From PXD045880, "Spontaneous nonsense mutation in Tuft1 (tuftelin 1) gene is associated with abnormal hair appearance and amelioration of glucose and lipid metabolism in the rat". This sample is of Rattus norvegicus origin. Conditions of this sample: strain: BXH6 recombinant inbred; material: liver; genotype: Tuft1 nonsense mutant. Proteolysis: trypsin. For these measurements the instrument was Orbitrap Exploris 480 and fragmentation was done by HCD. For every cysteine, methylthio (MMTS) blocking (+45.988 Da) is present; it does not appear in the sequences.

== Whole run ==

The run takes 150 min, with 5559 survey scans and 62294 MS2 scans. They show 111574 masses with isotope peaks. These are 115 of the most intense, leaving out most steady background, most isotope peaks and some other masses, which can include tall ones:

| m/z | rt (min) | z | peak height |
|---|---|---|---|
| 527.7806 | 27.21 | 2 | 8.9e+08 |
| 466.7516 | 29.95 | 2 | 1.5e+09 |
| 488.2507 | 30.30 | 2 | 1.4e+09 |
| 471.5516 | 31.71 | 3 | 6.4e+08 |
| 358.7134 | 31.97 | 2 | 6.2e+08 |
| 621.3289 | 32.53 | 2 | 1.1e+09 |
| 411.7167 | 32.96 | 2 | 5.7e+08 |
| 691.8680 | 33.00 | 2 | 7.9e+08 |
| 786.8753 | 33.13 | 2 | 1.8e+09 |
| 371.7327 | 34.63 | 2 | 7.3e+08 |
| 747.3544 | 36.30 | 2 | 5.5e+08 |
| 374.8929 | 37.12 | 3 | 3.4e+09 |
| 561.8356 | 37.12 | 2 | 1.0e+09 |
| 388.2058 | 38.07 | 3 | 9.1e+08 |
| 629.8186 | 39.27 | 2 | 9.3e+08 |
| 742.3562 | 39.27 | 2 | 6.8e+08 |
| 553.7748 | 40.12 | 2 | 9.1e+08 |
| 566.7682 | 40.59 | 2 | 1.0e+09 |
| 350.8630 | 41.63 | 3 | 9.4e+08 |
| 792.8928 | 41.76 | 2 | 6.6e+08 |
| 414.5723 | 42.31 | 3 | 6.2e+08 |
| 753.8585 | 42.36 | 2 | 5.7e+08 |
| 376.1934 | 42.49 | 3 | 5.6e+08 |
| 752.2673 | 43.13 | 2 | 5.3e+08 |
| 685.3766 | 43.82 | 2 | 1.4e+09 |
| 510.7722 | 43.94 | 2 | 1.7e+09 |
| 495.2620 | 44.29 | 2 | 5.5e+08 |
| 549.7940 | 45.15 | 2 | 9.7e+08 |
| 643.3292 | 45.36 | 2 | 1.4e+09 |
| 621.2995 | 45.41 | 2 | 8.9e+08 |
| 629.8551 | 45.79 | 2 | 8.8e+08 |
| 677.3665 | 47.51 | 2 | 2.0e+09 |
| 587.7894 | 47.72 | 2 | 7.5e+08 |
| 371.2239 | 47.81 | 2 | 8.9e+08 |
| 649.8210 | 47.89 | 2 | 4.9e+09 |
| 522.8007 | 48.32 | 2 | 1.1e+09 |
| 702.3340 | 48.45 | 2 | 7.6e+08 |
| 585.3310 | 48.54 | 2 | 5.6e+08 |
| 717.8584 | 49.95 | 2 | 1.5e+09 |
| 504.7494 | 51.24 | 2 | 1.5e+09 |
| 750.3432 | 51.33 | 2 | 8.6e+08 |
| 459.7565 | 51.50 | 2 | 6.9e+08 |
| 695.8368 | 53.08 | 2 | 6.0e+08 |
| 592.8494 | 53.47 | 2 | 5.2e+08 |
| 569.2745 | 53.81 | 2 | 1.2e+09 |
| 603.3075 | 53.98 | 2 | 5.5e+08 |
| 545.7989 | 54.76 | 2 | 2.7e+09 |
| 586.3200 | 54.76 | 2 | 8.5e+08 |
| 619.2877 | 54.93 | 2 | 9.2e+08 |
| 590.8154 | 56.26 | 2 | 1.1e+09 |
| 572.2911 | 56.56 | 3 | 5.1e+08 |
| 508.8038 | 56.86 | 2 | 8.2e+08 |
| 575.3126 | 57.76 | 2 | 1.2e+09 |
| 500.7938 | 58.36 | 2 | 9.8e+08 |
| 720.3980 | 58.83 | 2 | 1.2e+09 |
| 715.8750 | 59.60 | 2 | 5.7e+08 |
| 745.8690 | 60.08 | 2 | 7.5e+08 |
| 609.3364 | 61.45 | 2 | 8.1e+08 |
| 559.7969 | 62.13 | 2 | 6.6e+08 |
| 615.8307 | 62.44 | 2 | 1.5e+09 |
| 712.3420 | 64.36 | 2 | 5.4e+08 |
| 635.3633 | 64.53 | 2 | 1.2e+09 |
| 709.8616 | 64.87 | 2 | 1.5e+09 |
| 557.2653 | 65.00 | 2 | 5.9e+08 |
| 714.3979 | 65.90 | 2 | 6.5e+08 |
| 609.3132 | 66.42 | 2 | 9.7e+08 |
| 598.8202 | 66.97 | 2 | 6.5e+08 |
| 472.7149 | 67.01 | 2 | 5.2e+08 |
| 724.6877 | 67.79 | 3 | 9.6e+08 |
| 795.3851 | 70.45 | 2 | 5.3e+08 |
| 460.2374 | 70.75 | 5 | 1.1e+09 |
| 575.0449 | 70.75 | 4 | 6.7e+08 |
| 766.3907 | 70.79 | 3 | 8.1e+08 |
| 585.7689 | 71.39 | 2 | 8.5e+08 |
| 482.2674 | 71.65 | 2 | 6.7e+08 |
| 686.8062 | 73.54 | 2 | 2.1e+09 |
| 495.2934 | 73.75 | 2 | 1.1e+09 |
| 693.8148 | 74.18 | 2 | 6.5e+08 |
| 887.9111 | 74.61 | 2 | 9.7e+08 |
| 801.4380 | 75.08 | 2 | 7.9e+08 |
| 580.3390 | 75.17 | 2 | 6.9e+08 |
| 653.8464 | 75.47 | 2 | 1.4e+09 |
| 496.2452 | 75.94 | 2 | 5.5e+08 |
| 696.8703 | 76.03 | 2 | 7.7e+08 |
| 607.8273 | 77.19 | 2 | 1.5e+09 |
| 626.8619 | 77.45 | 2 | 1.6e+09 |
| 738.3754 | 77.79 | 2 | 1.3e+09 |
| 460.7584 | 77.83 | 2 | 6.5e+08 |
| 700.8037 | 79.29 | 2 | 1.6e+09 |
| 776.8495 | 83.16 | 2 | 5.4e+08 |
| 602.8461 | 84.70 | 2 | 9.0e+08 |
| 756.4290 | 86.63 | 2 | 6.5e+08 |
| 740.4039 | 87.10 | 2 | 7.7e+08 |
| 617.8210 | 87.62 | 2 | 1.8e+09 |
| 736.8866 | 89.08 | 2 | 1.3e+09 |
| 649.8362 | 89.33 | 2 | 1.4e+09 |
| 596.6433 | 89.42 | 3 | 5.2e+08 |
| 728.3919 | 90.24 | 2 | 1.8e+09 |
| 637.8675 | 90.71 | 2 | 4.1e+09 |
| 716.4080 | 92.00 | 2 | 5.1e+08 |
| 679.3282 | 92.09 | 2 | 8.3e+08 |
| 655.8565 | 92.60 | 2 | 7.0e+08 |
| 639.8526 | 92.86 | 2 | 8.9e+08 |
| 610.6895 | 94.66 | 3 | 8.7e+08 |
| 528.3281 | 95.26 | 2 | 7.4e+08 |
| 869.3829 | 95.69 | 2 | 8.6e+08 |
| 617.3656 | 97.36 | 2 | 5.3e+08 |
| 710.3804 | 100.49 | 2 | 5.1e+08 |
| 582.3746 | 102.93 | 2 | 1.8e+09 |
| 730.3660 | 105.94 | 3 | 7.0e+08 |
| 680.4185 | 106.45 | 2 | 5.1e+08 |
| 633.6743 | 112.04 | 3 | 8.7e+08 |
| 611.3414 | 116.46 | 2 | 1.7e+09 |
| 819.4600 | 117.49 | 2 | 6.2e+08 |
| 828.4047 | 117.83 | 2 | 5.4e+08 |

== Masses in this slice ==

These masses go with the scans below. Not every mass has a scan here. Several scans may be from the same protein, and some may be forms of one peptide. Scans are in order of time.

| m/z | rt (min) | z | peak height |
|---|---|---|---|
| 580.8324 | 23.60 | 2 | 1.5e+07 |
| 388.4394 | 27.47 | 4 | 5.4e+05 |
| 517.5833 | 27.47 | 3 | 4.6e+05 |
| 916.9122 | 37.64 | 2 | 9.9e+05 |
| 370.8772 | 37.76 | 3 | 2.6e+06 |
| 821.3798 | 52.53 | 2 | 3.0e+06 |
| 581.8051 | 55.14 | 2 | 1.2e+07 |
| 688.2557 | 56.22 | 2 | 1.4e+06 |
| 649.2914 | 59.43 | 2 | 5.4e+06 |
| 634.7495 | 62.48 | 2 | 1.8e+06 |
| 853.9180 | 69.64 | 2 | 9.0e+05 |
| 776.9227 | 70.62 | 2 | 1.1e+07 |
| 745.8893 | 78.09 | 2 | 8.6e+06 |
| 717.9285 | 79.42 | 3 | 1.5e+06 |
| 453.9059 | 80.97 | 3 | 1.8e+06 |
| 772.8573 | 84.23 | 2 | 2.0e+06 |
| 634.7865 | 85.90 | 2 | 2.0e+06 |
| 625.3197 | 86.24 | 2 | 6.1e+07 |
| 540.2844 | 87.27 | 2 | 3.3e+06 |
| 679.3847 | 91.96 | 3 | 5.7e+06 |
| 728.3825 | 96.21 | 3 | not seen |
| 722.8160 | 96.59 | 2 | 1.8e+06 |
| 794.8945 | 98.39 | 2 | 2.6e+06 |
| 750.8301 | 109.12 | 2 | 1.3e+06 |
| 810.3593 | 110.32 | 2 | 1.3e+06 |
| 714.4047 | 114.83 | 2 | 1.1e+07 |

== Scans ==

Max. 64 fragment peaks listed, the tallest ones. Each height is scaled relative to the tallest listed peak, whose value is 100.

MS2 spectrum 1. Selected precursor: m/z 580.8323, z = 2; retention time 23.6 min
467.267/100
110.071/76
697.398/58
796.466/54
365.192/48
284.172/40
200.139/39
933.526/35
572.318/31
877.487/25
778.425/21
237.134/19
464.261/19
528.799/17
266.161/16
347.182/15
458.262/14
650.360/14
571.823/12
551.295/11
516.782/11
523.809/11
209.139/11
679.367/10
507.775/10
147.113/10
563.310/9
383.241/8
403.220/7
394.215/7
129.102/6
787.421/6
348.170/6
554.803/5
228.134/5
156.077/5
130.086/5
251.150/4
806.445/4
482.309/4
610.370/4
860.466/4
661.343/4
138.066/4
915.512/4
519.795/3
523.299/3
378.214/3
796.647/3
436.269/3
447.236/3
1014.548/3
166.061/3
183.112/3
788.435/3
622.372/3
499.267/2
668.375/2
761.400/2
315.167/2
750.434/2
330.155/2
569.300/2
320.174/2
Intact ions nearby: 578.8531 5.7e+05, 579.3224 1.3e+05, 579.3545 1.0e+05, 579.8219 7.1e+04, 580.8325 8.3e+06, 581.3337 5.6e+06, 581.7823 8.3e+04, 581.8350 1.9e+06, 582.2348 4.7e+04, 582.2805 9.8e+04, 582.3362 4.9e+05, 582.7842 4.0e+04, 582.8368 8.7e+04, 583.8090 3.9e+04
Proposed peptide: NLHVSQVVHK, probability 0.99
From: Serine protease inhibitor A3K (Serpina3k, P05545)
Identified fragments: 110.071 [imm H] | 129.102 [y1-H2O] | 130.086 [y1-NH3] | 147.113 [y1] | 200.139 [a2] | 209.139 [int. HV-CO] | 228.134 [b2] | 237.134 [int. HV] | 251.150 [int. LH] | 266.161 [y2-H2O] | 284.172 [y2] | 315.167 [int. VSQ] | 347.182 [b3-H2O] | 348.170 [b3-NH3] | 365.192 [b3] | 383.241 [y3] | 436.269 [a4] | 447.236 [b4-NH3] | 458.262 [y8-H2O^2+] | 464.261 [b4] | 467.267 [y8^2+] | 482.309 [y4] | 499.267 [b9-NH3^2+] | 507.775 [b9^2+] | 523.299 [a5] | 523.809 [y9^2+] | 551.295 [b5] | 571.823 [parent-H2O^2+] | 572.318 [parent-NH3^2+] | 610.370 [y5] | 661.343 [b6-H2O] | 697.398 [y6] | 761.400 [b7-NH3] | 778.425 [b7] | 796.466 [y7] | 860.466 [b8-NH3] | 877.487 [b8] | 915.512 [y8-H2O] | 933.526 [y8] | 1014.548 [b9]

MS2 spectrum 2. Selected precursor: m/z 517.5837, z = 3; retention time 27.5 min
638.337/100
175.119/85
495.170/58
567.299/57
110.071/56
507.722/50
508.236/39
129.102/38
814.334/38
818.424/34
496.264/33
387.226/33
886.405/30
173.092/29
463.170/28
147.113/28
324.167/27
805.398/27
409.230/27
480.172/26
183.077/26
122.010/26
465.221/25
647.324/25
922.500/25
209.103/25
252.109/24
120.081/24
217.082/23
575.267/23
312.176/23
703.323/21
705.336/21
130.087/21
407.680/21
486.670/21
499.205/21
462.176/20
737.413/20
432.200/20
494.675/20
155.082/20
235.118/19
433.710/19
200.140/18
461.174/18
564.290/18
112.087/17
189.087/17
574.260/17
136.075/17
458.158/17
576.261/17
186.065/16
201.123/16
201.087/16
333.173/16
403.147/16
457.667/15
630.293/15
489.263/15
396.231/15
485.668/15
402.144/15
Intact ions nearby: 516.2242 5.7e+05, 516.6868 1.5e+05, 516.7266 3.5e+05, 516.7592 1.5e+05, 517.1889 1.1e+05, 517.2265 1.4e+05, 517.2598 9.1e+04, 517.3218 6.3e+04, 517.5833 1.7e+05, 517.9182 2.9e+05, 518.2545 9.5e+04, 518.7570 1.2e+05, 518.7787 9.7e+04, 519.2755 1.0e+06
Proposed peptide: AHAGQVTCVAASPHR, probability 0.99
From: Methylosome protein WDR77 (Wdr77, Q4QR85)
Identified fragments: 110.071 [imm H] | 112.087 [imm R-NH3] | 175.119 [y1] | 209.103 [b2] | 312.176 [y2] | 324.167 [b7-H2O^2+] | 333.173 [b7^2+] | 409.230 [y3] | 465.221 [b5] | 496.264 [y4] | 564.290 [b6] | 567.299 [y5] | 638.337 [y6] | 647.324 [b7-H2O] | 737.413 [y7] | 814.334 [b8] | 886.405 [y8]

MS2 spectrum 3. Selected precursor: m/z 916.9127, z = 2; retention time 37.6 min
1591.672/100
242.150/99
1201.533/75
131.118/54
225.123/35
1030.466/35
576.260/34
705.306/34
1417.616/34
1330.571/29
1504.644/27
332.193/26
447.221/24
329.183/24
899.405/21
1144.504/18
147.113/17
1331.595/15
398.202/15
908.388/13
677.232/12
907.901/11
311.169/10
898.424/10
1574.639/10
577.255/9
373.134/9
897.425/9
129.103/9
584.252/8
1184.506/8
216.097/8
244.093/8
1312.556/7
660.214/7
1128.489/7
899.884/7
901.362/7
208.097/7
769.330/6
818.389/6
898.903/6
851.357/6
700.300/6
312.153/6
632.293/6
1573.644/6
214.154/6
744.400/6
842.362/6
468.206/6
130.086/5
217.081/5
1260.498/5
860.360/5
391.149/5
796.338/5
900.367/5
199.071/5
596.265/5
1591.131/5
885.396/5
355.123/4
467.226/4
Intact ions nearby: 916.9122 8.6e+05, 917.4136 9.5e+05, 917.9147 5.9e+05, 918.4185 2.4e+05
Proposed peptide: LQSSSEGNDPLEEDGQK, probability 0.99
From: Small ribosomal subunit protein mS23 (Mrps23, D3ZIN7)
Identified fragments: 129.103 [y1-H2O] | 130.086 [y1-NH3] | 147.113 [y1] | 199.071 [int. SE-H2O] | 214.154 [a2] | 216.097 [int. QS] | 217.081 [int. SE] | 225.123 [b2-NH3] | 242.150 [b2] | 311.169 [b3-H2O] | 312.153 [b3-NH3] | 329.183 [b3] | 332.193 [y3] | 391.149 [int. SSSE] | 398.202 [b4-H2O] | 447.221 [y4] | 576.260 [y5] | 584.252 [int. PLEED] | 632.293 [b6] | 700.300 [y13-H2O^2+] | 705.306 [y6] | 796.338 [y15^2+] | 818.389 [y7] | 851.357 [y16-H2O^2+] | 860.360 [y16^2+] | 897.425 [y8-H2O] | 898.424 [y8-NH3] | 900.367 [b9-H2O] | 901.362 [b9-NH3] | 907.901 [parent-H2O^2+] | 908.388 [parent-NH3^2+] | 1030.466 [y9] | 1144.504 [y10] | 1184.506 [y11-NH3] | 1201.533 [y11] | 1312.556 [y12-H2O] | 1330.571 [y12] | 1417.616 [y13] | 1504.644 [y14] | 1573.644 [y15-H2O] | 1574.639 [y15-NH3] | 1591.672 [y15]

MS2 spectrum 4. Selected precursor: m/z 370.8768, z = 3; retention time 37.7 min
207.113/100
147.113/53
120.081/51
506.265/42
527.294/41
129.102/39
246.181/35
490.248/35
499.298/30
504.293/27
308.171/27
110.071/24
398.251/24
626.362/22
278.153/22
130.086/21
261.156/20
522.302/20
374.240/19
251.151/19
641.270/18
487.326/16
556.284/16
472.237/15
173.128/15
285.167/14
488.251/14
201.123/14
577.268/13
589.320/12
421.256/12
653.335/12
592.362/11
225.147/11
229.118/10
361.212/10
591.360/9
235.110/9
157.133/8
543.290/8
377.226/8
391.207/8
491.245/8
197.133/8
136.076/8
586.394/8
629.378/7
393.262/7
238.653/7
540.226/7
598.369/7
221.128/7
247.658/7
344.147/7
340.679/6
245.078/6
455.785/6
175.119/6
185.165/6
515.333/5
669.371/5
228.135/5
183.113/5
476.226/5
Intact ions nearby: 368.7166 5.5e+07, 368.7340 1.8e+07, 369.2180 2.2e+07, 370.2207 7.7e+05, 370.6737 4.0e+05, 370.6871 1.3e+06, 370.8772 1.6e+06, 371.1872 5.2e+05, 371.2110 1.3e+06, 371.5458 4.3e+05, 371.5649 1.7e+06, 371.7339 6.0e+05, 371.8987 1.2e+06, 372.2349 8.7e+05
Proposed peptide: IHGITVEDVK, probability 0.99
From: Complement C8 alpha chain (C8a, D3ZWD6)
Identified fragments: 110.071 [imm H] | 129.102 [y1-H2O] | 130.086 [y1-NH3] | 147.113 [y1] | 246.181 [y2] | 251.151 [b2] | 308.171 [b3] | 344.147 [int. VED] | 361.212 [y3] | 393.262 [a4] | 421.256 [b4] | 472.237 [y4-H2O] | 490.248 [y4] | 504.293 [b5-H2O] | 522.302 [b5] | 589.320 [y5]

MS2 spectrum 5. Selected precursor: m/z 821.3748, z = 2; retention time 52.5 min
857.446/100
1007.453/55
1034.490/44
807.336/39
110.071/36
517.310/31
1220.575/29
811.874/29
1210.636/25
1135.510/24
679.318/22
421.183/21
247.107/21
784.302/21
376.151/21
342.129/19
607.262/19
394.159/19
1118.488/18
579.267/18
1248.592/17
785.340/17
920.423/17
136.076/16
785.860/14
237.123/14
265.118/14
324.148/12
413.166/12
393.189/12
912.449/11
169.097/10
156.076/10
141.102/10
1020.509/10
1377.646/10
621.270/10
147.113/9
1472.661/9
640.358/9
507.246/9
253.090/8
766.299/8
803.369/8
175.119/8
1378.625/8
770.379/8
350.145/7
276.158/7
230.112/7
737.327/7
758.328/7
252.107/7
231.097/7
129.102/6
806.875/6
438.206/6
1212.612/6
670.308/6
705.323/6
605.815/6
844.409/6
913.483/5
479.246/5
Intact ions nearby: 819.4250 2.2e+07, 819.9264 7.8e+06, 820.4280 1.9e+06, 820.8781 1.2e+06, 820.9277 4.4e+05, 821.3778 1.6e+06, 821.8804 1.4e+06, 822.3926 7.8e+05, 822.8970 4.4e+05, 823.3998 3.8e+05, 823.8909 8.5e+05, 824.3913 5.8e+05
Proposed peptide: YTELQSLGETDEEK, probability 0.90
From: Small ribosomal subunit protein mS23 (Mrps23, D3ZIN7)
Identified fragments: 129.102 [y1-H2O] | 136.076 [imm Y] | 147.113 [y1] | 237.123 [a2] | 247.107 [b2-H2O] | 265.118 [b2] | 276.158 [y2] | 376.151 [b3-H2O] | 394.159 [b3] | 507.246 [b4] | 621.270 [y5] | 807.336 [y7] | 920.423 [y8] | 1007.453 [y9] | 1118.488 [y10-NH3] | 1135.510 [y10] | 1248.592 [y11] | 1377.646 [y12]

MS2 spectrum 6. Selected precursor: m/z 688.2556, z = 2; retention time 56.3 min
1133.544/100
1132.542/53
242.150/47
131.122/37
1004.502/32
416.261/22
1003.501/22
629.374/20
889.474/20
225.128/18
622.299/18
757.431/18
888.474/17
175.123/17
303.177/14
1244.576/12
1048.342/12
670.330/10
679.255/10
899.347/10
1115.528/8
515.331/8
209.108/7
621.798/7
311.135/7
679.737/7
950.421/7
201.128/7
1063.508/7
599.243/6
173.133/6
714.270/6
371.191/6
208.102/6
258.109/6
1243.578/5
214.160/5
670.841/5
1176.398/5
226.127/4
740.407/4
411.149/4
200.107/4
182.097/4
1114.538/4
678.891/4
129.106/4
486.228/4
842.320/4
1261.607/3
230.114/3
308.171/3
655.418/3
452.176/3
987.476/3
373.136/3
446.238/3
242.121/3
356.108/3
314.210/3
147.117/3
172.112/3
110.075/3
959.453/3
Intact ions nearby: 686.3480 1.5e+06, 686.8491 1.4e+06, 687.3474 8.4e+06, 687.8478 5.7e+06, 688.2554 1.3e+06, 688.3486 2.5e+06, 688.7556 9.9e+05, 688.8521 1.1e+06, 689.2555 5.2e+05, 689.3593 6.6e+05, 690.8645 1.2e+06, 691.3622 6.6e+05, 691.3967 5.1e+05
Proposed peptide: QAQCGQDFQCR, probability 0.90
From: Complement C8 alpha chain (C8a, D3ZWD6)
Identified fragments: 311.135 [b3-NH3] | 452.176 [y3] | 599.243 [y4] | 679.255 [parent-H2O^2+] | 679.737 [parent-NH3^2+] | 714.270 [y5] | 842.320 [y6] | 899.347 [y7] | 1048.342 [y8] | 1176.398 [y9]

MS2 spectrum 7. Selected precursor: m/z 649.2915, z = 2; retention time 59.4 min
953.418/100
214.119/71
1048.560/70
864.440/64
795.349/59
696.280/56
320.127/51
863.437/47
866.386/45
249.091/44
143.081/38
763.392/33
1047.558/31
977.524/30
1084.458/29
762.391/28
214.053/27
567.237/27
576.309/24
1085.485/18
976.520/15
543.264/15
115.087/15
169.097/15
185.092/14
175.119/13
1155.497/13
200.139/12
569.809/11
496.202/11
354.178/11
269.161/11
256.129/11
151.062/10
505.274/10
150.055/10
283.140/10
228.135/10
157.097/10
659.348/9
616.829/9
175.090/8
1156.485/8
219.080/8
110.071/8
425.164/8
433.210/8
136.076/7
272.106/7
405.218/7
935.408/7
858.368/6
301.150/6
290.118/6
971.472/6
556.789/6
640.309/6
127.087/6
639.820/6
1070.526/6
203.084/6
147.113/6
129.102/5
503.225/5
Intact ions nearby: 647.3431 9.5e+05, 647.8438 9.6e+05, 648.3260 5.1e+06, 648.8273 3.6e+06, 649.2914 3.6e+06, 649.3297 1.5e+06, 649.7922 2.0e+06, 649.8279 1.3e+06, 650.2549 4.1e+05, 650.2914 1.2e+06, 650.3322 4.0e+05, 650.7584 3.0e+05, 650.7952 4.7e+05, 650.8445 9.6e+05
Proposed peptide: AAAMSAVEAATCR, probability 0.99
From: Pyrroline-5-carboxylate reductase 3 (Pycr3, A0A8I5Y6S6)
Identified fragments: 115.087 [a2] | 143.081 [b2] | 175.119 [y1] | 214.119 [b3] | 272.106 [int. AMS-H2O] | 290.118 [int. AMS] | 425.164 [y3] | 496.202 [y4] | 503.225 [b6] | 567.237 [y5] | 696.280 [y6] | 795.349 [y7] | 866.386 [y8] | 935.408 [y9-H2O] | 953.418 [y9] | 1084.458 [y10] | 1155.497 [y11]
Further peaks fit a co-eluting peptide: TM[Oxidation]ALTWASSGVR, 2+, precursor 648.33. Ions: 249.091 [b2] | 320.127 [b3] | 433.210 [b4] | 505.274 [y5] | 576.309 [y6] | 762.391 [y7] | 863.437 [y8] | 976.520 [y9] | 1047.558 [y10]

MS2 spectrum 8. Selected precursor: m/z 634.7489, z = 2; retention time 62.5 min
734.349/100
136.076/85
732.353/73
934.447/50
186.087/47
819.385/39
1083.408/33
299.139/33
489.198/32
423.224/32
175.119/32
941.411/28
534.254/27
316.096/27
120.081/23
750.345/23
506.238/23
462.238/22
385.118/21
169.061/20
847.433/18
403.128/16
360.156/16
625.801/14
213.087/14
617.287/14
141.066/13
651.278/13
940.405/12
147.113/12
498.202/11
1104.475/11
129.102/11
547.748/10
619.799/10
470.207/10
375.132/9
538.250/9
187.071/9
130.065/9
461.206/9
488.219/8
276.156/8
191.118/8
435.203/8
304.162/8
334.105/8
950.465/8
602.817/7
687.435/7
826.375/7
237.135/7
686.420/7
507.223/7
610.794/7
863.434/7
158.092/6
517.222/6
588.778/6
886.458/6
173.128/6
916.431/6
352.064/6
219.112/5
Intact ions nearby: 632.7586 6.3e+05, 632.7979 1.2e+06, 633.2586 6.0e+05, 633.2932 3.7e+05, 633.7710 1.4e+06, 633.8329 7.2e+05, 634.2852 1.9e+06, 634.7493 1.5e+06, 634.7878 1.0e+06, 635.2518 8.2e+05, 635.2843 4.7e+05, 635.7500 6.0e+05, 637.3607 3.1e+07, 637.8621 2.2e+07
Proposed peptide: ANCDSPTPCLR, probability 0.99
From: Complement C8 alpha chain (C8a, D3ZWD6)
Identified fragments: 158.092 [a2] | 169.061 [b2-NH3] | 175.119 [y1] | 186.087 [b2] | 352.064 [int. CDS] | 517.222 [y4-NH3] | 534.254 [y4] | 617.287 [y5-H2O] | 732.353 [y6] | 819.385 [y7] | 1083.408 [y9]

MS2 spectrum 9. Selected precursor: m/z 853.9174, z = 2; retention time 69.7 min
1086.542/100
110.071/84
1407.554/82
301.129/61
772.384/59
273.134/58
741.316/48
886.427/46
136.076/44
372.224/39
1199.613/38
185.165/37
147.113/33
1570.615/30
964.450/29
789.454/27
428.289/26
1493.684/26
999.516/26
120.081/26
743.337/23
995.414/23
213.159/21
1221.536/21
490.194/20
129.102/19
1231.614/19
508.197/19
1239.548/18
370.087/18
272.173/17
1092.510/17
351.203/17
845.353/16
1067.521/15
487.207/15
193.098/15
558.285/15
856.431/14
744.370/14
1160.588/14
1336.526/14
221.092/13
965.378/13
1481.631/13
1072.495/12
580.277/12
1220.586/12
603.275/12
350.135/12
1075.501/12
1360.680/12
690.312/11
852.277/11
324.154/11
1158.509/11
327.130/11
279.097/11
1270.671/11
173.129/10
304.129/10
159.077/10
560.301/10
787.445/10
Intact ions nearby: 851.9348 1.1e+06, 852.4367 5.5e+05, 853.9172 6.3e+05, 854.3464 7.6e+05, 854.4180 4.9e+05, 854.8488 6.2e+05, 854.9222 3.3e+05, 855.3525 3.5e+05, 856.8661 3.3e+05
Proposed peptide: GTYDAISLNPDNAVEK, probability 0.99
From: EEF1A lysine methyltransferase 2 (Eef1akmt2, A0A8I5ZLB6)
Identified fragments: 129.102 [y1-H2O] | 136.076 [imm Y] | 147.113 [y1] | 159.077 [b2] | 304.129 [b3-H2O] | 327.130 [int. NPD] | 350.135 [int. YDA] | 490.194 [b5-H2O] | 508.197 [b5] | 560.301 [y5] | 603.275 [b6-H2O] | 690.312 [b7-H2O] | 772.384 [y7] | 886.427 [y8] | 999.516 [y9] | 1086.542 [y10] | 1199.613 [y11] | 1270.671 [y12]

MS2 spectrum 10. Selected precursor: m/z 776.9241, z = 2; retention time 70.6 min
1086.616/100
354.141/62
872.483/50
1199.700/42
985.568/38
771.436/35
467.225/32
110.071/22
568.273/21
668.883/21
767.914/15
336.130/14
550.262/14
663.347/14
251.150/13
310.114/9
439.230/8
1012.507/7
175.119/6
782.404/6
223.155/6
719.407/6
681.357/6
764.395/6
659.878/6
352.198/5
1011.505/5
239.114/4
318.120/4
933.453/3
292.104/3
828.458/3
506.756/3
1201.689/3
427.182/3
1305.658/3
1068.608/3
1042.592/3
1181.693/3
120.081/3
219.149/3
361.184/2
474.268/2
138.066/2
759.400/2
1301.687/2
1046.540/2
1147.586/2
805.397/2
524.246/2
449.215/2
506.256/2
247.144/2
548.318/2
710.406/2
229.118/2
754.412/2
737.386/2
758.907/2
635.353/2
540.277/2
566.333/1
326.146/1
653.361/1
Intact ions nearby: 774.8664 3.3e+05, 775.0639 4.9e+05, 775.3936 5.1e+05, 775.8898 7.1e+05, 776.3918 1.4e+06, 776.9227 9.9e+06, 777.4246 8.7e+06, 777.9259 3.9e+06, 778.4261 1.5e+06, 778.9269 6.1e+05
Proposed peptide: DTHLTITPTVLGER, probability 0.99
From: Sedoheptulokinase (Shpk, A6HGI8)
Identified fragments: 110.071 [imm H] | 175.119 [y1] | 223.155 [int. HL-CO] | 239.114 [int. TH] | 251.150 [int. HL] | 326.146 [a3] | 336.130 [b3-H2O] | 352.198 [int. THL] | 354.141 [b3] | 361.184 [y3] | 439.230 [a4] | 449.215 [b4-H2O] | 467.225 [b4] | 474.268 [y4] | 540.277 [a5] | 550.262 [b5-H2O] | 568.273 [b5] | 653.361 [a6] | 659.878 [y12-H2O^2+] | 663.347 [b6-H2O] | 668.883 [y12^2+] | 681.357 [b6] | 710.406 [y13-H2O^2+] | 719.407 [y13^2+] | 754.412 [y7-NH3] | 764.395 [b7-H2O] | 767.914 [parent-H2O^2+] | 771.436 [y7] | 782.404 [b7] | 872.483 [y8] | 985.568 [y9] | 1068.608 [y10-H2O] | 1086.616 [y10] | 1181.693 [y11-H2O] | 1199.700 [y11]

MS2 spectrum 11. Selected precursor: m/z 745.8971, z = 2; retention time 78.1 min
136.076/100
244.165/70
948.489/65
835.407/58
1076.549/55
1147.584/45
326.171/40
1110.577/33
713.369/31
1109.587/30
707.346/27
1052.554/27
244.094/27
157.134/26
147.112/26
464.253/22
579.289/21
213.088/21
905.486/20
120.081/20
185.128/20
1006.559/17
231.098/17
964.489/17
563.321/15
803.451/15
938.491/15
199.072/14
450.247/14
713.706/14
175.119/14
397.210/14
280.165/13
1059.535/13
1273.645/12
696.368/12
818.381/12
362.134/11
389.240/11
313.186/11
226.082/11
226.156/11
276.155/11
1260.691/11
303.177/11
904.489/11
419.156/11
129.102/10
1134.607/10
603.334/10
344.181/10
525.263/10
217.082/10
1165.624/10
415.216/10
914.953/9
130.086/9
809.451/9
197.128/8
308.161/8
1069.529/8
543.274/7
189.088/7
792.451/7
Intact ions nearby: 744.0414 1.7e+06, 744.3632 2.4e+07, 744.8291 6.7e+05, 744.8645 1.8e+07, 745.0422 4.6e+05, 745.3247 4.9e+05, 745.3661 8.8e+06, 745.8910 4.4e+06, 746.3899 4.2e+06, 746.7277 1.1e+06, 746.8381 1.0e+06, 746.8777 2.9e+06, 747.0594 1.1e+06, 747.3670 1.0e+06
Proposed peptide: ENLQNYNLLLEK, probability 0.90
From: SKI3 subunit of superkiller complex (Skic3, D3ZL50)
Identified fragments: 129.102 [y1-H2O] | 130.086 [y1-NH3] | 136.076 [imm Y] | 147.112 [y1] | 226.082 [b2-H2O] | 244.094 [b2] | 276.155 [y2] | 389.240 [y3] | 1006.559 [y8] | 1134.607 [y9]
Further peaks fit a co-eluting peptide: ETLAQLQQEFQR, 2+, precursor 745.89. Ions: 175.119 [y1] | 231.098 [b2] | 303.177 [y2] | 344.181 [b3] | 415.216 [b4] | 450.247 [y3] | 543.274 [b5] | 579.289 [y4] | 707.346 [y5] | 835.407 [y6] | 948.489 [y7] | 1076.549 [y8] | 1147.584 [y9]

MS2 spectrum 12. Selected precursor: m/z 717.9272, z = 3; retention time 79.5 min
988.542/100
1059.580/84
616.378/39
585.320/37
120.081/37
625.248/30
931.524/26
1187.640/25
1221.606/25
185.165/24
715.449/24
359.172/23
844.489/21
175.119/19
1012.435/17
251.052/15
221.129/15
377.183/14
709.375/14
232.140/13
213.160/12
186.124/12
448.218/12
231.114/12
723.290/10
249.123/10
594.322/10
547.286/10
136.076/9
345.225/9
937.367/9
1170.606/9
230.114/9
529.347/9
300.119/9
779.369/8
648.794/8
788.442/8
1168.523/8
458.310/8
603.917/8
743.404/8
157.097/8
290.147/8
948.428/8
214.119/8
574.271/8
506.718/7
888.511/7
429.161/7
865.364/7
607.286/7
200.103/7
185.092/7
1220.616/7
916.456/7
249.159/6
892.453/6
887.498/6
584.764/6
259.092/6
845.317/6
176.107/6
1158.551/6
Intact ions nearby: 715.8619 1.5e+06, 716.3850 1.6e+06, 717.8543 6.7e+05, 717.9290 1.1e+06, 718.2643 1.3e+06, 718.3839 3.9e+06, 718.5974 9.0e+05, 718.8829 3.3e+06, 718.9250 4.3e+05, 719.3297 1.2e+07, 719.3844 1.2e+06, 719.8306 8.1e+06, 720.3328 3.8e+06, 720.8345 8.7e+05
Proposed peptide: ECPSDECGAGVFM[Oxidation]GSHFDR, probability 0.99
From: Ubiquitin-ribosomal protein eS31 fusion protein (Rps27a, P62982)
Identified fragments: 120.081 [imm F] | 175.119 [y1] | 251.052 [a2] | 290.147 [y2] | 506.718 [y8^2+] | 574.271 [y4] | 584.764 [y10^2+] | 625.248 [y17^3+] | 648.794 [y12^2+] | 723.290 [y13^2+] | 845.317 [y15^2+] | 865.364 [y7] | 937.367 [y17^2+] | 948.428 [y8-CH4SO] | 1012.435 [y8] | 1168.523 [y10]

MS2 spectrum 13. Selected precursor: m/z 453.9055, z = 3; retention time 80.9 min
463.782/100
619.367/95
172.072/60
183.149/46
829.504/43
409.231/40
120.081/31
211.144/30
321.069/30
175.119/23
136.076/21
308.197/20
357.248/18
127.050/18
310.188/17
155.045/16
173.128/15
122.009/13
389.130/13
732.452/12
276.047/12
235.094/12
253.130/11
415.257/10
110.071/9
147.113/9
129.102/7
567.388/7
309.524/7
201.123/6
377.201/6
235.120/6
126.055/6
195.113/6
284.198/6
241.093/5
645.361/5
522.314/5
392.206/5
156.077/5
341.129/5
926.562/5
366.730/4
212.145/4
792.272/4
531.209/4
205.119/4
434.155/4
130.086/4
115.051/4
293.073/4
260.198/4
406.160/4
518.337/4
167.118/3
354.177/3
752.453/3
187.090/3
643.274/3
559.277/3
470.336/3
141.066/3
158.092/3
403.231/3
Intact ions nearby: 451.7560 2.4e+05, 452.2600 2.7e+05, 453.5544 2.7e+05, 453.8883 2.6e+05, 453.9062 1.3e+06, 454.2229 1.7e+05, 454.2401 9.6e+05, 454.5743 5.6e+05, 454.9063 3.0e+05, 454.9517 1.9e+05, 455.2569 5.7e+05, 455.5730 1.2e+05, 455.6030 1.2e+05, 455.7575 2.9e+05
Proposed peptide: GNCLPPLPLPHR, probability 0.99
From: Large ribosomal subunit protein bL17m (Mrpl17, Q6PDW6)
Identified fragments: 110.071 [imm H] | 155.045 [b2-NH3] | 158.092 [y1-NH3] | 167.118 [int. PP-CO] | 172.072 [b2] | 175.119 [y1] | 183.149 [int. LP-CO] | 195.113 [int. PP] | 205.119 [y3^2+] | 211.144 [int. LP] | 212.145 [int. LP M+1] | 235.120 [int. PH] | 293.073 [a3] | 308.197 [int. LPP] | 310.188 [y5^2+] | 321.069 [b3] | 366.730 [y6^2+] | 392.206 [y3-NH3] | 406.160 [a4] | 409.231 [y3] | 415.257 [y7^2+] | 434.155 [b4] | 463.782 [y8^2+] | 518.337 [int. PPLPL] | 522.314 [y4] | 531.209 [b5] | 619.367 [y5] | 732.452 [y6] | 829.504 [y7] | 926.562 [y8]

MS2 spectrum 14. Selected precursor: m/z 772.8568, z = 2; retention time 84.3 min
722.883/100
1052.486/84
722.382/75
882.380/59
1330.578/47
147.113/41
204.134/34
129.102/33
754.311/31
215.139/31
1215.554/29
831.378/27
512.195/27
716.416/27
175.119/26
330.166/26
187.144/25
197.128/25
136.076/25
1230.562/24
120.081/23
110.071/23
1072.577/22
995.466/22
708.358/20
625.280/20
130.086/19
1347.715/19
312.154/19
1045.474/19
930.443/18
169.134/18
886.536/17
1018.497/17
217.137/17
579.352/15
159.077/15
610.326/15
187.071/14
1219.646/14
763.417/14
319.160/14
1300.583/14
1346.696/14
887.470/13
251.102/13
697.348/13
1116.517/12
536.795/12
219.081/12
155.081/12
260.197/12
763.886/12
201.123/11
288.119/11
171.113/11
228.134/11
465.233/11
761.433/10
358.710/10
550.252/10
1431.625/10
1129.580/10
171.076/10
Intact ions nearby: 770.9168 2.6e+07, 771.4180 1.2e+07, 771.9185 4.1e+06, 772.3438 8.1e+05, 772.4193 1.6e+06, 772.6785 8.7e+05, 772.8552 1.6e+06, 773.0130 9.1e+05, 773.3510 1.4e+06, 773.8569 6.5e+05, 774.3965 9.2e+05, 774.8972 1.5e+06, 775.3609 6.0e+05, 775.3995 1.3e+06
Proposed peptide: LTDYGLQEISTCR, probability 0.99
From: STAM-binding protein (Stambp, Q8R424)
Identified fragments: 136.076 [imm Y] | 175.119 [y1] | 187.144 [a2] | 197.128 [b2-H2O] | 215.139 [b2] | 312.154 [b3-H2O] | 330.166 [b3] | 512.195 [y4] | 550.252 [b5] | 625.280 [y5] | 882.380 [y7] | 995.466 [y8] | 1052.486 [y9] | 1215.554 [y10] | 1330.578 [y11] | 1431.625 [y12]

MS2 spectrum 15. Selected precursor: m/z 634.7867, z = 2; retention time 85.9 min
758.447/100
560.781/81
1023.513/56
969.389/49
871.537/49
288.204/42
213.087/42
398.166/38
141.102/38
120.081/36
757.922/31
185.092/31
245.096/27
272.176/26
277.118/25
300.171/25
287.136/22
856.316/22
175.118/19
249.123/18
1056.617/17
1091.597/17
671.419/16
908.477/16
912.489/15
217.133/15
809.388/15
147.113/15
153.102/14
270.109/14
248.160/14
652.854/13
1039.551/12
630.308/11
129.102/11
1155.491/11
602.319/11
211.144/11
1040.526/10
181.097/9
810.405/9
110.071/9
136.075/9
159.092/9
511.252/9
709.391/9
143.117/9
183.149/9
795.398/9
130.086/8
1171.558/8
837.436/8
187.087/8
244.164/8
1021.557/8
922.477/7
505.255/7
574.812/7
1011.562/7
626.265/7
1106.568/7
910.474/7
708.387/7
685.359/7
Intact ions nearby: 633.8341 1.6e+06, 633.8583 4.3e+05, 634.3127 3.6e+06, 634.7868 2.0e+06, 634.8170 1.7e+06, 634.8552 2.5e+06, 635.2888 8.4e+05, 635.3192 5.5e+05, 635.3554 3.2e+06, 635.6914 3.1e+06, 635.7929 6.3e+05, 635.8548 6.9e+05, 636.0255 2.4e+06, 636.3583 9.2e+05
Proposed peptide: IWLDDVSCSGK, probability 0.90
From: Cd5 molecule-like (Cd5l, A6J603)
Identified fragments: 129.102 [y1-H2O] | 130.086 [y1-NH3] | 147.113 [y1] | 159.092 [imm W] | 272.176 [a2] | 300.171 [b2] | 626.265 [y6] | 856.316 [y8] | 969.389 [y9] | 1155.491 [y10]

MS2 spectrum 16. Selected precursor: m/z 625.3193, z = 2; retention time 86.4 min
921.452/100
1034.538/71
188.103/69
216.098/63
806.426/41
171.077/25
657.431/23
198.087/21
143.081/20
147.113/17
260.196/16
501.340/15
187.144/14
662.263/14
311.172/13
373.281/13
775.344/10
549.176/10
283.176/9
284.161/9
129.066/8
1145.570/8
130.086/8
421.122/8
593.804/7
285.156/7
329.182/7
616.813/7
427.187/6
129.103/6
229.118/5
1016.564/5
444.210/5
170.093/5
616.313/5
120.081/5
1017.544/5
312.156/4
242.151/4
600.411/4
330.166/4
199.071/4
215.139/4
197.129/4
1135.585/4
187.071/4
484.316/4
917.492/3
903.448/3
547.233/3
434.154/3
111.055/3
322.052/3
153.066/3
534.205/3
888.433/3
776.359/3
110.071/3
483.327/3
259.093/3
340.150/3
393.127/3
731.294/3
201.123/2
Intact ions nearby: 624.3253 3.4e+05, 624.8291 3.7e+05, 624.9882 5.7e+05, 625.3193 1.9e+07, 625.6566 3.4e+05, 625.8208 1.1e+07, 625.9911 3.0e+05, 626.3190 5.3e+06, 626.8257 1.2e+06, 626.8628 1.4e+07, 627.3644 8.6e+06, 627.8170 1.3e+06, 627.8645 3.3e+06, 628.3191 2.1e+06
Proposed peptide: NTLDCGVQILK, probability 0.99
From: Tricarboxylate transport protein, mitochondrial (Slc25a1, P32089)
Identified fragments: 129.103 [y1-H2O] | 130.086 [y1-NH3] | 147.113 [y1] | 187.144 [int. TL-CO] | 188.103 [a2] | 197.129 [int. TL-H2O] | 198.087 [b2-H2O] | 199.071 [b2-NH3] | 201.123 [int. LD-CO] | 215.139 [int. TL] | 216.098 [b2] | 229.118 [int. LD] | 242.151 [int. QI] | 260.196 [y2] | 285.156 [int. GVQ] | 311.172 [b3-H2O] | 312.156 [b3-NH3] | 322.052 [int. DCG] | 329.182 [b3] | 330.166 [int. TLD] | 373.281 [y3] | 421.122 [int. DCGV] | 427.187 [b4-NH3] | 434.154 [int. CGVQ] | 444.210 [b4] | 483.327 [y4-H2O] | 484.316 [y4-NH3] | 501.340 [y4] | 600.411 [y5] | 616.313 [parent-H2O^2+] | 616.813 [parent-H2O^2+ M+1] | 657.431 [y6] | 806.426 [y7] | 903.448 [y8-H2O] | 921.452 [y8] | 1034.538 [y9] | 1135.585 [y10]

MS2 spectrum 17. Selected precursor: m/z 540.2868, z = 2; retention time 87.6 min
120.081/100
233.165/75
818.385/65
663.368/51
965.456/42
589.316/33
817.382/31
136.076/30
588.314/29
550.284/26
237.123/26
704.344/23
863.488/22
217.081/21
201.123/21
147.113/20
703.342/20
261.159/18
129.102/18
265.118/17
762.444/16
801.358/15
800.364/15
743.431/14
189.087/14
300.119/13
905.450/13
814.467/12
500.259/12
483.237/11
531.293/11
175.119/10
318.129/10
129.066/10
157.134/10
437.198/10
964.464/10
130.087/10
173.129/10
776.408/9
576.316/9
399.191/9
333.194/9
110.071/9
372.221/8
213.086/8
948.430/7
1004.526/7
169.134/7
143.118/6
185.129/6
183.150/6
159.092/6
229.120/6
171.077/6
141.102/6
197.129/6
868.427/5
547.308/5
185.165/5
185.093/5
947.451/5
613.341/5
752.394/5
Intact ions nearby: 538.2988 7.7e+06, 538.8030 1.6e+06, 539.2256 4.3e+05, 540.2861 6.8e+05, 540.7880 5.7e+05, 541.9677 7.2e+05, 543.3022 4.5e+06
Proposed peptide: TDTVIILCR, probability 0.99
From: Calcyclin-binding protein (Cacybp, Q6AYK6)
Identified fragments: 175.119 [y1] | 189.087 [a2] | 217.081 [b2] | 300.119 [b3-H2O] | 318.129 [b3] | 399.191 [b4-H2O] | 437.198 [y3] | 550.284 [y4] | 663.368 [y5] | 762.444 [y6] | 863.488 [y7] | 905.450 [b8]

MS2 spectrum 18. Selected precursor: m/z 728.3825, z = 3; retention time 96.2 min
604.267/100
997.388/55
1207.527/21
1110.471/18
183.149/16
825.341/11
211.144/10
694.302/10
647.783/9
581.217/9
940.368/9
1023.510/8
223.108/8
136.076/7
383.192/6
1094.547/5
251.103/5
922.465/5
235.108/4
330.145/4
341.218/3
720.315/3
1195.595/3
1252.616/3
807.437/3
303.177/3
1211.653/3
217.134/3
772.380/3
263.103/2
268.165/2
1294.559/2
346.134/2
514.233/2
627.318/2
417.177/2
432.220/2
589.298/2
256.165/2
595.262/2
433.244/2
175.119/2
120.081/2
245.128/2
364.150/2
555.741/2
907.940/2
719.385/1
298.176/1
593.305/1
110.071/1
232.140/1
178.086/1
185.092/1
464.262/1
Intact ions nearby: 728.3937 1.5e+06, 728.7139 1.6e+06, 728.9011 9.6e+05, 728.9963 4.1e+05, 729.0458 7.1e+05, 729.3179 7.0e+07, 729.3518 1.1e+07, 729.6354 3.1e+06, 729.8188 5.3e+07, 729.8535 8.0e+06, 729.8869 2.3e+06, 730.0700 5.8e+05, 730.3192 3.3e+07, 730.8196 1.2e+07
Proposed peptide: AALLEAAPGHPSGFVVLASCAR, probability 0.90
From: Sedoheptulokinase (Shpk, A6HGI8)
Identified fragments: 110.071 [imm H] | 120.081 [imm F] | 175.119 [y1] | 256.165 [b3] | 383.192 [y7^2+] | 772.380 [y15^2+] | 907.940 [y18^2+] | 1252.616 [y12]
Further peaks fit a co-eluting peptide: YSPLGDMLCEAGR, 2+, precursor 729.32. Ions: 232.140 [y2] | 251.103 [b2] | 303.177 [y3] | 432.220 [y4] | 581.217 [y5] | 694.302 [y6] | 825.341 [y7] | 940.368 [y8] | 997.388 [y9] | 1110.471 [y10] | 1207.527 [y11] | 1294.559 [y12]

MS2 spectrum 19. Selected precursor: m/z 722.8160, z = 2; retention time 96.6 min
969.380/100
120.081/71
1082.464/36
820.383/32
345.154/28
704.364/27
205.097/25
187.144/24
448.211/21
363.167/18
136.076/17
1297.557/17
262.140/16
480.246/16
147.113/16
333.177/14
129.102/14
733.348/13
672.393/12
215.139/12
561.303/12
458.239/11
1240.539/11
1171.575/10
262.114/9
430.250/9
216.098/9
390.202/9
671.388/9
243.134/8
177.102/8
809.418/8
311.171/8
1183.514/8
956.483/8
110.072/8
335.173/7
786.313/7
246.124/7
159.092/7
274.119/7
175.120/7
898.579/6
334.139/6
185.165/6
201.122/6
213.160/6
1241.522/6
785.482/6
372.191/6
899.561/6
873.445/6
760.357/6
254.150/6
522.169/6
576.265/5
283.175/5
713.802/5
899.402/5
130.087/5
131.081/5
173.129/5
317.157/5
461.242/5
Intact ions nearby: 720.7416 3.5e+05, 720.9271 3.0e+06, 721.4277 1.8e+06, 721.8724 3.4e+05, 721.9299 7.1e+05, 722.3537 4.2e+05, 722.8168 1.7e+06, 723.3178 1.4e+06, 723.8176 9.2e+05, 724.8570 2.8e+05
Proposed peptide: FGGTICSGDIWDK, probability 0.99
From: Complement C8 alpha chain (C8a, D3ZWD6)
Identified fragments: 120.081 [imm F] | 129.102 [y1-H2O] | 130.087 [y1-NH3] | 147.113 [y1] | 159.092 [imm W] | 177.102 [a2] | 187.144 [int. TI-CO] | 205.097 [b2] | 215.139 [int. TI] | 216.098 [int. GGT] | 262.140 [y2] | 335.173 [a4] | 345.154 [b4-H2O] | 363.167 [b4] | 458.239 [b5-H2O] | 561.303 [y4] | 733.348 [y6] | 820.383 [y7] | 969.380 [y8] | 1082.464 [y9] | 1240.539 [y11] | 1297.557 [y12]

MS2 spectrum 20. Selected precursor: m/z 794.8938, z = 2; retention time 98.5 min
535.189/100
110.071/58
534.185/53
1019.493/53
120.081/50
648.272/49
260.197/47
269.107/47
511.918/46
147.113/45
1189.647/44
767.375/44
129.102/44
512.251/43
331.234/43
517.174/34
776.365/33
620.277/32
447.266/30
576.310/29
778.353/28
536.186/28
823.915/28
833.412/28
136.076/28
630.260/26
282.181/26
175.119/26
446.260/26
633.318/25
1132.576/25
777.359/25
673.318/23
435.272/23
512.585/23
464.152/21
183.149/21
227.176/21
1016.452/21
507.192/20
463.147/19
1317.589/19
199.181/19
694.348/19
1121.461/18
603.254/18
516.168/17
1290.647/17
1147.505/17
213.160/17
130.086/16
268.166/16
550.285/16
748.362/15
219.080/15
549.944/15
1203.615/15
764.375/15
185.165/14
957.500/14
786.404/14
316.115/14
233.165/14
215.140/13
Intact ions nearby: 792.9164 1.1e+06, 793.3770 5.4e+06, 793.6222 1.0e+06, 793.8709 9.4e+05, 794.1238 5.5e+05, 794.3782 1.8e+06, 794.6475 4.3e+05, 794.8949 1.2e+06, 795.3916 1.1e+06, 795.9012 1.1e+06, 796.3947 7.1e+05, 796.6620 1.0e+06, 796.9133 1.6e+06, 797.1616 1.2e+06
Proposed peptide: GGSPSALWEITWER, probability 0.90
From: Golgi brefeldin A resistant guanine nucleotide exchange factor 1 (Gbf1, F1M8X9)
Identified fragments: 175.119 [y1] | 694.348 [y11^2+] | 833.412 [y6] | 1019.493 [y7] | 1132.576 [y8] | 1203.615 [y9] | 1290.647 [y10]

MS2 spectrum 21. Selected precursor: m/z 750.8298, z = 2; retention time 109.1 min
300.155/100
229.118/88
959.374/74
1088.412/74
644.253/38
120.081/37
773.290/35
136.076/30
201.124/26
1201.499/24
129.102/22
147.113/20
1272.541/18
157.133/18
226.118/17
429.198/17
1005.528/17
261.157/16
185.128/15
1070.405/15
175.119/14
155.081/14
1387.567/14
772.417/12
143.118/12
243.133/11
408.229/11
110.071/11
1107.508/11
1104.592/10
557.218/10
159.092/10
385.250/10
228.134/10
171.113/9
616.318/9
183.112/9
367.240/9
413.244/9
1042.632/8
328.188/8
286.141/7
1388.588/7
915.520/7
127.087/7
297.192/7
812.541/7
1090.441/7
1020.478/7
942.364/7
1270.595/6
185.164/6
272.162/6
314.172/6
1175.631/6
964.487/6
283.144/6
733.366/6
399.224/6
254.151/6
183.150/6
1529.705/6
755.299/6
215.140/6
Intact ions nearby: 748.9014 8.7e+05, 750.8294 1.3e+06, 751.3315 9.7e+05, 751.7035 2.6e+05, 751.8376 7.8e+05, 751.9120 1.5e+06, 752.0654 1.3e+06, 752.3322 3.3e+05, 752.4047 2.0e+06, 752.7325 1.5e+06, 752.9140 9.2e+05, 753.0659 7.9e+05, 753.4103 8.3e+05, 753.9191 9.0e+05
Proposed peptide: LDALEWESCFNK, probability 0.99
From: Golgi brefeldin A resistant guanine nucleotide exchange factor 1 (Gbf1, F1M8X9)
Identified fragments: 120.081 [imm F] | 129.102 [y1-H2O] | 147.113 [y1] | 157.133 [int. AL-CO] | 159.092 [imm W] | 185.128 [int. AL] | 201.124 [a2] | 215.140 [int. LE-CO] | 229.118 [b2] | 243.133 [int. LE] | 261.157 [y2] | 272.162 [a3] | 300.155 [b3] | 314.172 [int. ALE] | 408.229 [y3] | 413.244 [b4] | 429.198 [int. DALE] | 557.218 [y4] | 644.253 [y5] | 773.290 [y6] | 959.374 [y7] | 1070.405 [y8-H2O] | 1088.412 [y8] | 1201.499 [y9] | 1272.541 [y10] | 1387.567 [y11]

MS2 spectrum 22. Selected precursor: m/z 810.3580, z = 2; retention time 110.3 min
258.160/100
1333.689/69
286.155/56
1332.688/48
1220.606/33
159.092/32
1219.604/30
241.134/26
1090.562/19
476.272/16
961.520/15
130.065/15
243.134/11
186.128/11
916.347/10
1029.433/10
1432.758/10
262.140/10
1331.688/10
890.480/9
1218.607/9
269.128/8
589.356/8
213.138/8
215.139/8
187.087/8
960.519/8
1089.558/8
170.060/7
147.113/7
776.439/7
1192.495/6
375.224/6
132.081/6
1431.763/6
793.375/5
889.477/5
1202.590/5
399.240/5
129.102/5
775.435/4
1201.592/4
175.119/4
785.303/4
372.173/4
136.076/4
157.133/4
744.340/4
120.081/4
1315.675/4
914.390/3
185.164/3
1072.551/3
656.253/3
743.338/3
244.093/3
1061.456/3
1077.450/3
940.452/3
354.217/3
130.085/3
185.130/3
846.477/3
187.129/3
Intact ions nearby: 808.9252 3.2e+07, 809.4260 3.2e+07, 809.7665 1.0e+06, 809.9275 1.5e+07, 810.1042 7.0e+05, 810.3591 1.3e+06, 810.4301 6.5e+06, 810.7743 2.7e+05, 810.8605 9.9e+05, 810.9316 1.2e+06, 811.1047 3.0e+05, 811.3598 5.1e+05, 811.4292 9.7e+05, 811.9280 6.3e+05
Proposed peptide: ALDQYLMEFNACR, probability 0.90
From: Complement C8 alpha chain (C8a, D3ZWD6)
Identified fragments: 120.081 [imm F] | 136.076 [imm Y] | 157.133 [a2] | 175.119 [y1] | 185.130 [b2] | 785.303 [y6] | 916.347 [y7] | 1029.433 [y8] | 1192.495 [y9]
Further peaks fit a co-eluting peptide: WVIEEANWLTLDK, 2+, precursor 808.93. Ions: 147.113 [y1] | 262.140 [y2] | 286.155 [b2] | 375.224 [y3] | 399.240 [b3] | 476.272 [y4] | 589.356 [y5] | 775.435 [y6] | 889.477 [y7] | 960.519 [y8] | 1089.558 [y9] | 1218.607 [y10] | 1331.688 [y11]

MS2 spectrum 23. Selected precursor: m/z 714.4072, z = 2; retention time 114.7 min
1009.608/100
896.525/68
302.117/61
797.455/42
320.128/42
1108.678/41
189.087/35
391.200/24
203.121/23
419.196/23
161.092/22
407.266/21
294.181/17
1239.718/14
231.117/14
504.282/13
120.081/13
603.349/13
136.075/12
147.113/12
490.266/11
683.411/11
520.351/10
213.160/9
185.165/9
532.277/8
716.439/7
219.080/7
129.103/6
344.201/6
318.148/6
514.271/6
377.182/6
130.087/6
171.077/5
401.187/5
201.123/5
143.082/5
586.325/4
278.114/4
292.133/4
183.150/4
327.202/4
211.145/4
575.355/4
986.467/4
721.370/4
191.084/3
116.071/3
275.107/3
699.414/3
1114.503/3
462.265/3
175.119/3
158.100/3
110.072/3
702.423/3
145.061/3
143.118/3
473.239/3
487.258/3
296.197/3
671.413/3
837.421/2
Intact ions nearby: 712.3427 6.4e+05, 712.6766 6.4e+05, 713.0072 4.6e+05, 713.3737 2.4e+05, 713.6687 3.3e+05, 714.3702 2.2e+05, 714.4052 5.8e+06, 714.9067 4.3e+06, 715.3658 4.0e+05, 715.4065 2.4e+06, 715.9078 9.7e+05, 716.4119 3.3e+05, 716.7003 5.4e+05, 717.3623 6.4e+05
Proposed peptide: TSMVLVNYLLFK, probability 0.99
From: Serine protease inhibitor A3K (Serpina3k, P05545) (or a close relative)
Identified fragments: 120.081 [imm F] | 129.103 [y1-H2O] | 130.087 [y1-NH3] | 136.075 [imm Y] | 147.113 [y1] | 161.092 [a2] | 171.077 [b2-H2O] | 185.165 [int. VL-CO] | 189.087 [b2] | 191.084 [int. SM-CO] | 203.121 [int. MV-CO] | 213.160 [int. VL] | 219.080 [int. SM] | 231.117 [int. MV] | 278.114 [int. NY] | 292.133 [a3] | 294.181 [y2] | 302.117 [b3-H2O] | 318.148 [int. SMV] | 320.128 [b3] | 327.202 [int. LVN] | 344.201 [int. MVL] | 377.182 [int. VNY] | 391.200 [a4] | 401.187 [b4-H2O] | 407.266 [y3] | 419.196 [b4] | 490.266 [int. LVNY] | 504.282 [a5] | 514.271 [b5-H2O] | 520.351 [y4] | 532.277 [b5] | 683.411 [y5] | 797.455 [y6] | 896.525 [y7] | 1009.608 [y8] | 1108.678 [y9] | 1239.718 [y10]

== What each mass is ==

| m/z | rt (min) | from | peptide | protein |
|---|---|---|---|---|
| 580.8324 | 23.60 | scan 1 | NLHVSQVVHK | Serpina3k |
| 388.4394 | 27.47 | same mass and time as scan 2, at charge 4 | AHAGQVTCVAASPHR | Wdr77 |
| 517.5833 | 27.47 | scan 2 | AHAGQVTCVAASPHR | Wdr77 |
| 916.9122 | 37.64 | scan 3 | LQSSSEGNDPLEEDGQK | Mrps23 |
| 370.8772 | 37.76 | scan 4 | IHGITVEDVK | C8a |
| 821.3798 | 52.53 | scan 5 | YTELQSLGETDEEK | Mrps23 |
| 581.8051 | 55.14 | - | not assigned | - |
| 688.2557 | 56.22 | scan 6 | QAQCGQDFQCR | C8a |
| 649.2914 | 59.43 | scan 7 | AAAMSAVEAATCR | Pycr3 |
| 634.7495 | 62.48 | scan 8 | ANCDSPTPCLR | C8a |
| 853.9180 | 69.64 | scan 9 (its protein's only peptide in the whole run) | GTYDAISLNPDNAVEK | Eef1akmt2 (rests on one peptide) |
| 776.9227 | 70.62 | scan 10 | DTHLTITPTVLGER | Shpk |
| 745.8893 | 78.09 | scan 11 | ENLQNYNLLLEK | Skic3 |
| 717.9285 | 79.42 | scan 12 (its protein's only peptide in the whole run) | ECPSDECGAGVFM[Oxidation]GSHFDR | Rps27a (rests on one peptide) |
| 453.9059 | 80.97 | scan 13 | GNCLPPLPLPHR | Mrpl17 |
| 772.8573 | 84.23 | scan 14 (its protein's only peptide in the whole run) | LTDYGLQEISTCR | Stambp (rests on one peptide) |
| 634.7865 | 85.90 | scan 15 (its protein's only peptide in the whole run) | IWLDDVSCSGK | Cd5l (rests on one peptide) |
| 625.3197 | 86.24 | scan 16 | NTLDCGVQILK | Slc25a1 |
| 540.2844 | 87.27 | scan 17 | TDTVIILCR | Cacybp |
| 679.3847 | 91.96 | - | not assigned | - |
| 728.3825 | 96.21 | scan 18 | AALLEAAPGHPSGFVVLASCAR | Shpk |
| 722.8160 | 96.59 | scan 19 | FGGTICSGDIWDK | C8a |
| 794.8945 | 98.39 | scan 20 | GGSPSALWEITWER | Gbf1 |
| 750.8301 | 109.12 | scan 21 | LDALEWESCFNK | Gbf1 |
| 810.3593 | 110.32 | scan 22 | ALDQYLMEFNACR | C8a |
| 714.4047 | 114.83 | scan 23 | TSMVLVNYLLFK | Serpina3k (or a close relative) |

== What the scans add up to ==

- Scans 1 and 23: 2 peptides of Serine protease inhibitor A3K (Serpina3k, P05545). These scans cover residues 199-210 and 347-356 of its 416 residues. 1 of the peptides could also come from a close relative.
- Scans 3 and 5: 2 peptides of Small ribosomal subunit protein mS23 (Mrps23, D3ZIN7). These scans cover residues 103-116 and 145-161 of its 177 residues.
- Scans 4, 6, 8, 19 and 22: 5 peptides of Complement C8 alpha chain (C8a, D3ZWD6). These scans cover residues 69-103, 364-373 and 486-498 of its 587 residues.
- Scans 10 and 18: 2 peptides of Sedoheptulokinase (Shpk, A6HGI8). These scans cover residues 19-40 and 361-374 of its 472 residues.
- Scans 20 and 21: 2 peptides of Golgi brefeldin A resistant guanine nucleotide exchange factor 1 (Gbf1, F1M8X9). These scans cover residues 1583-1594 and 1694-1707 of its 1862 residues.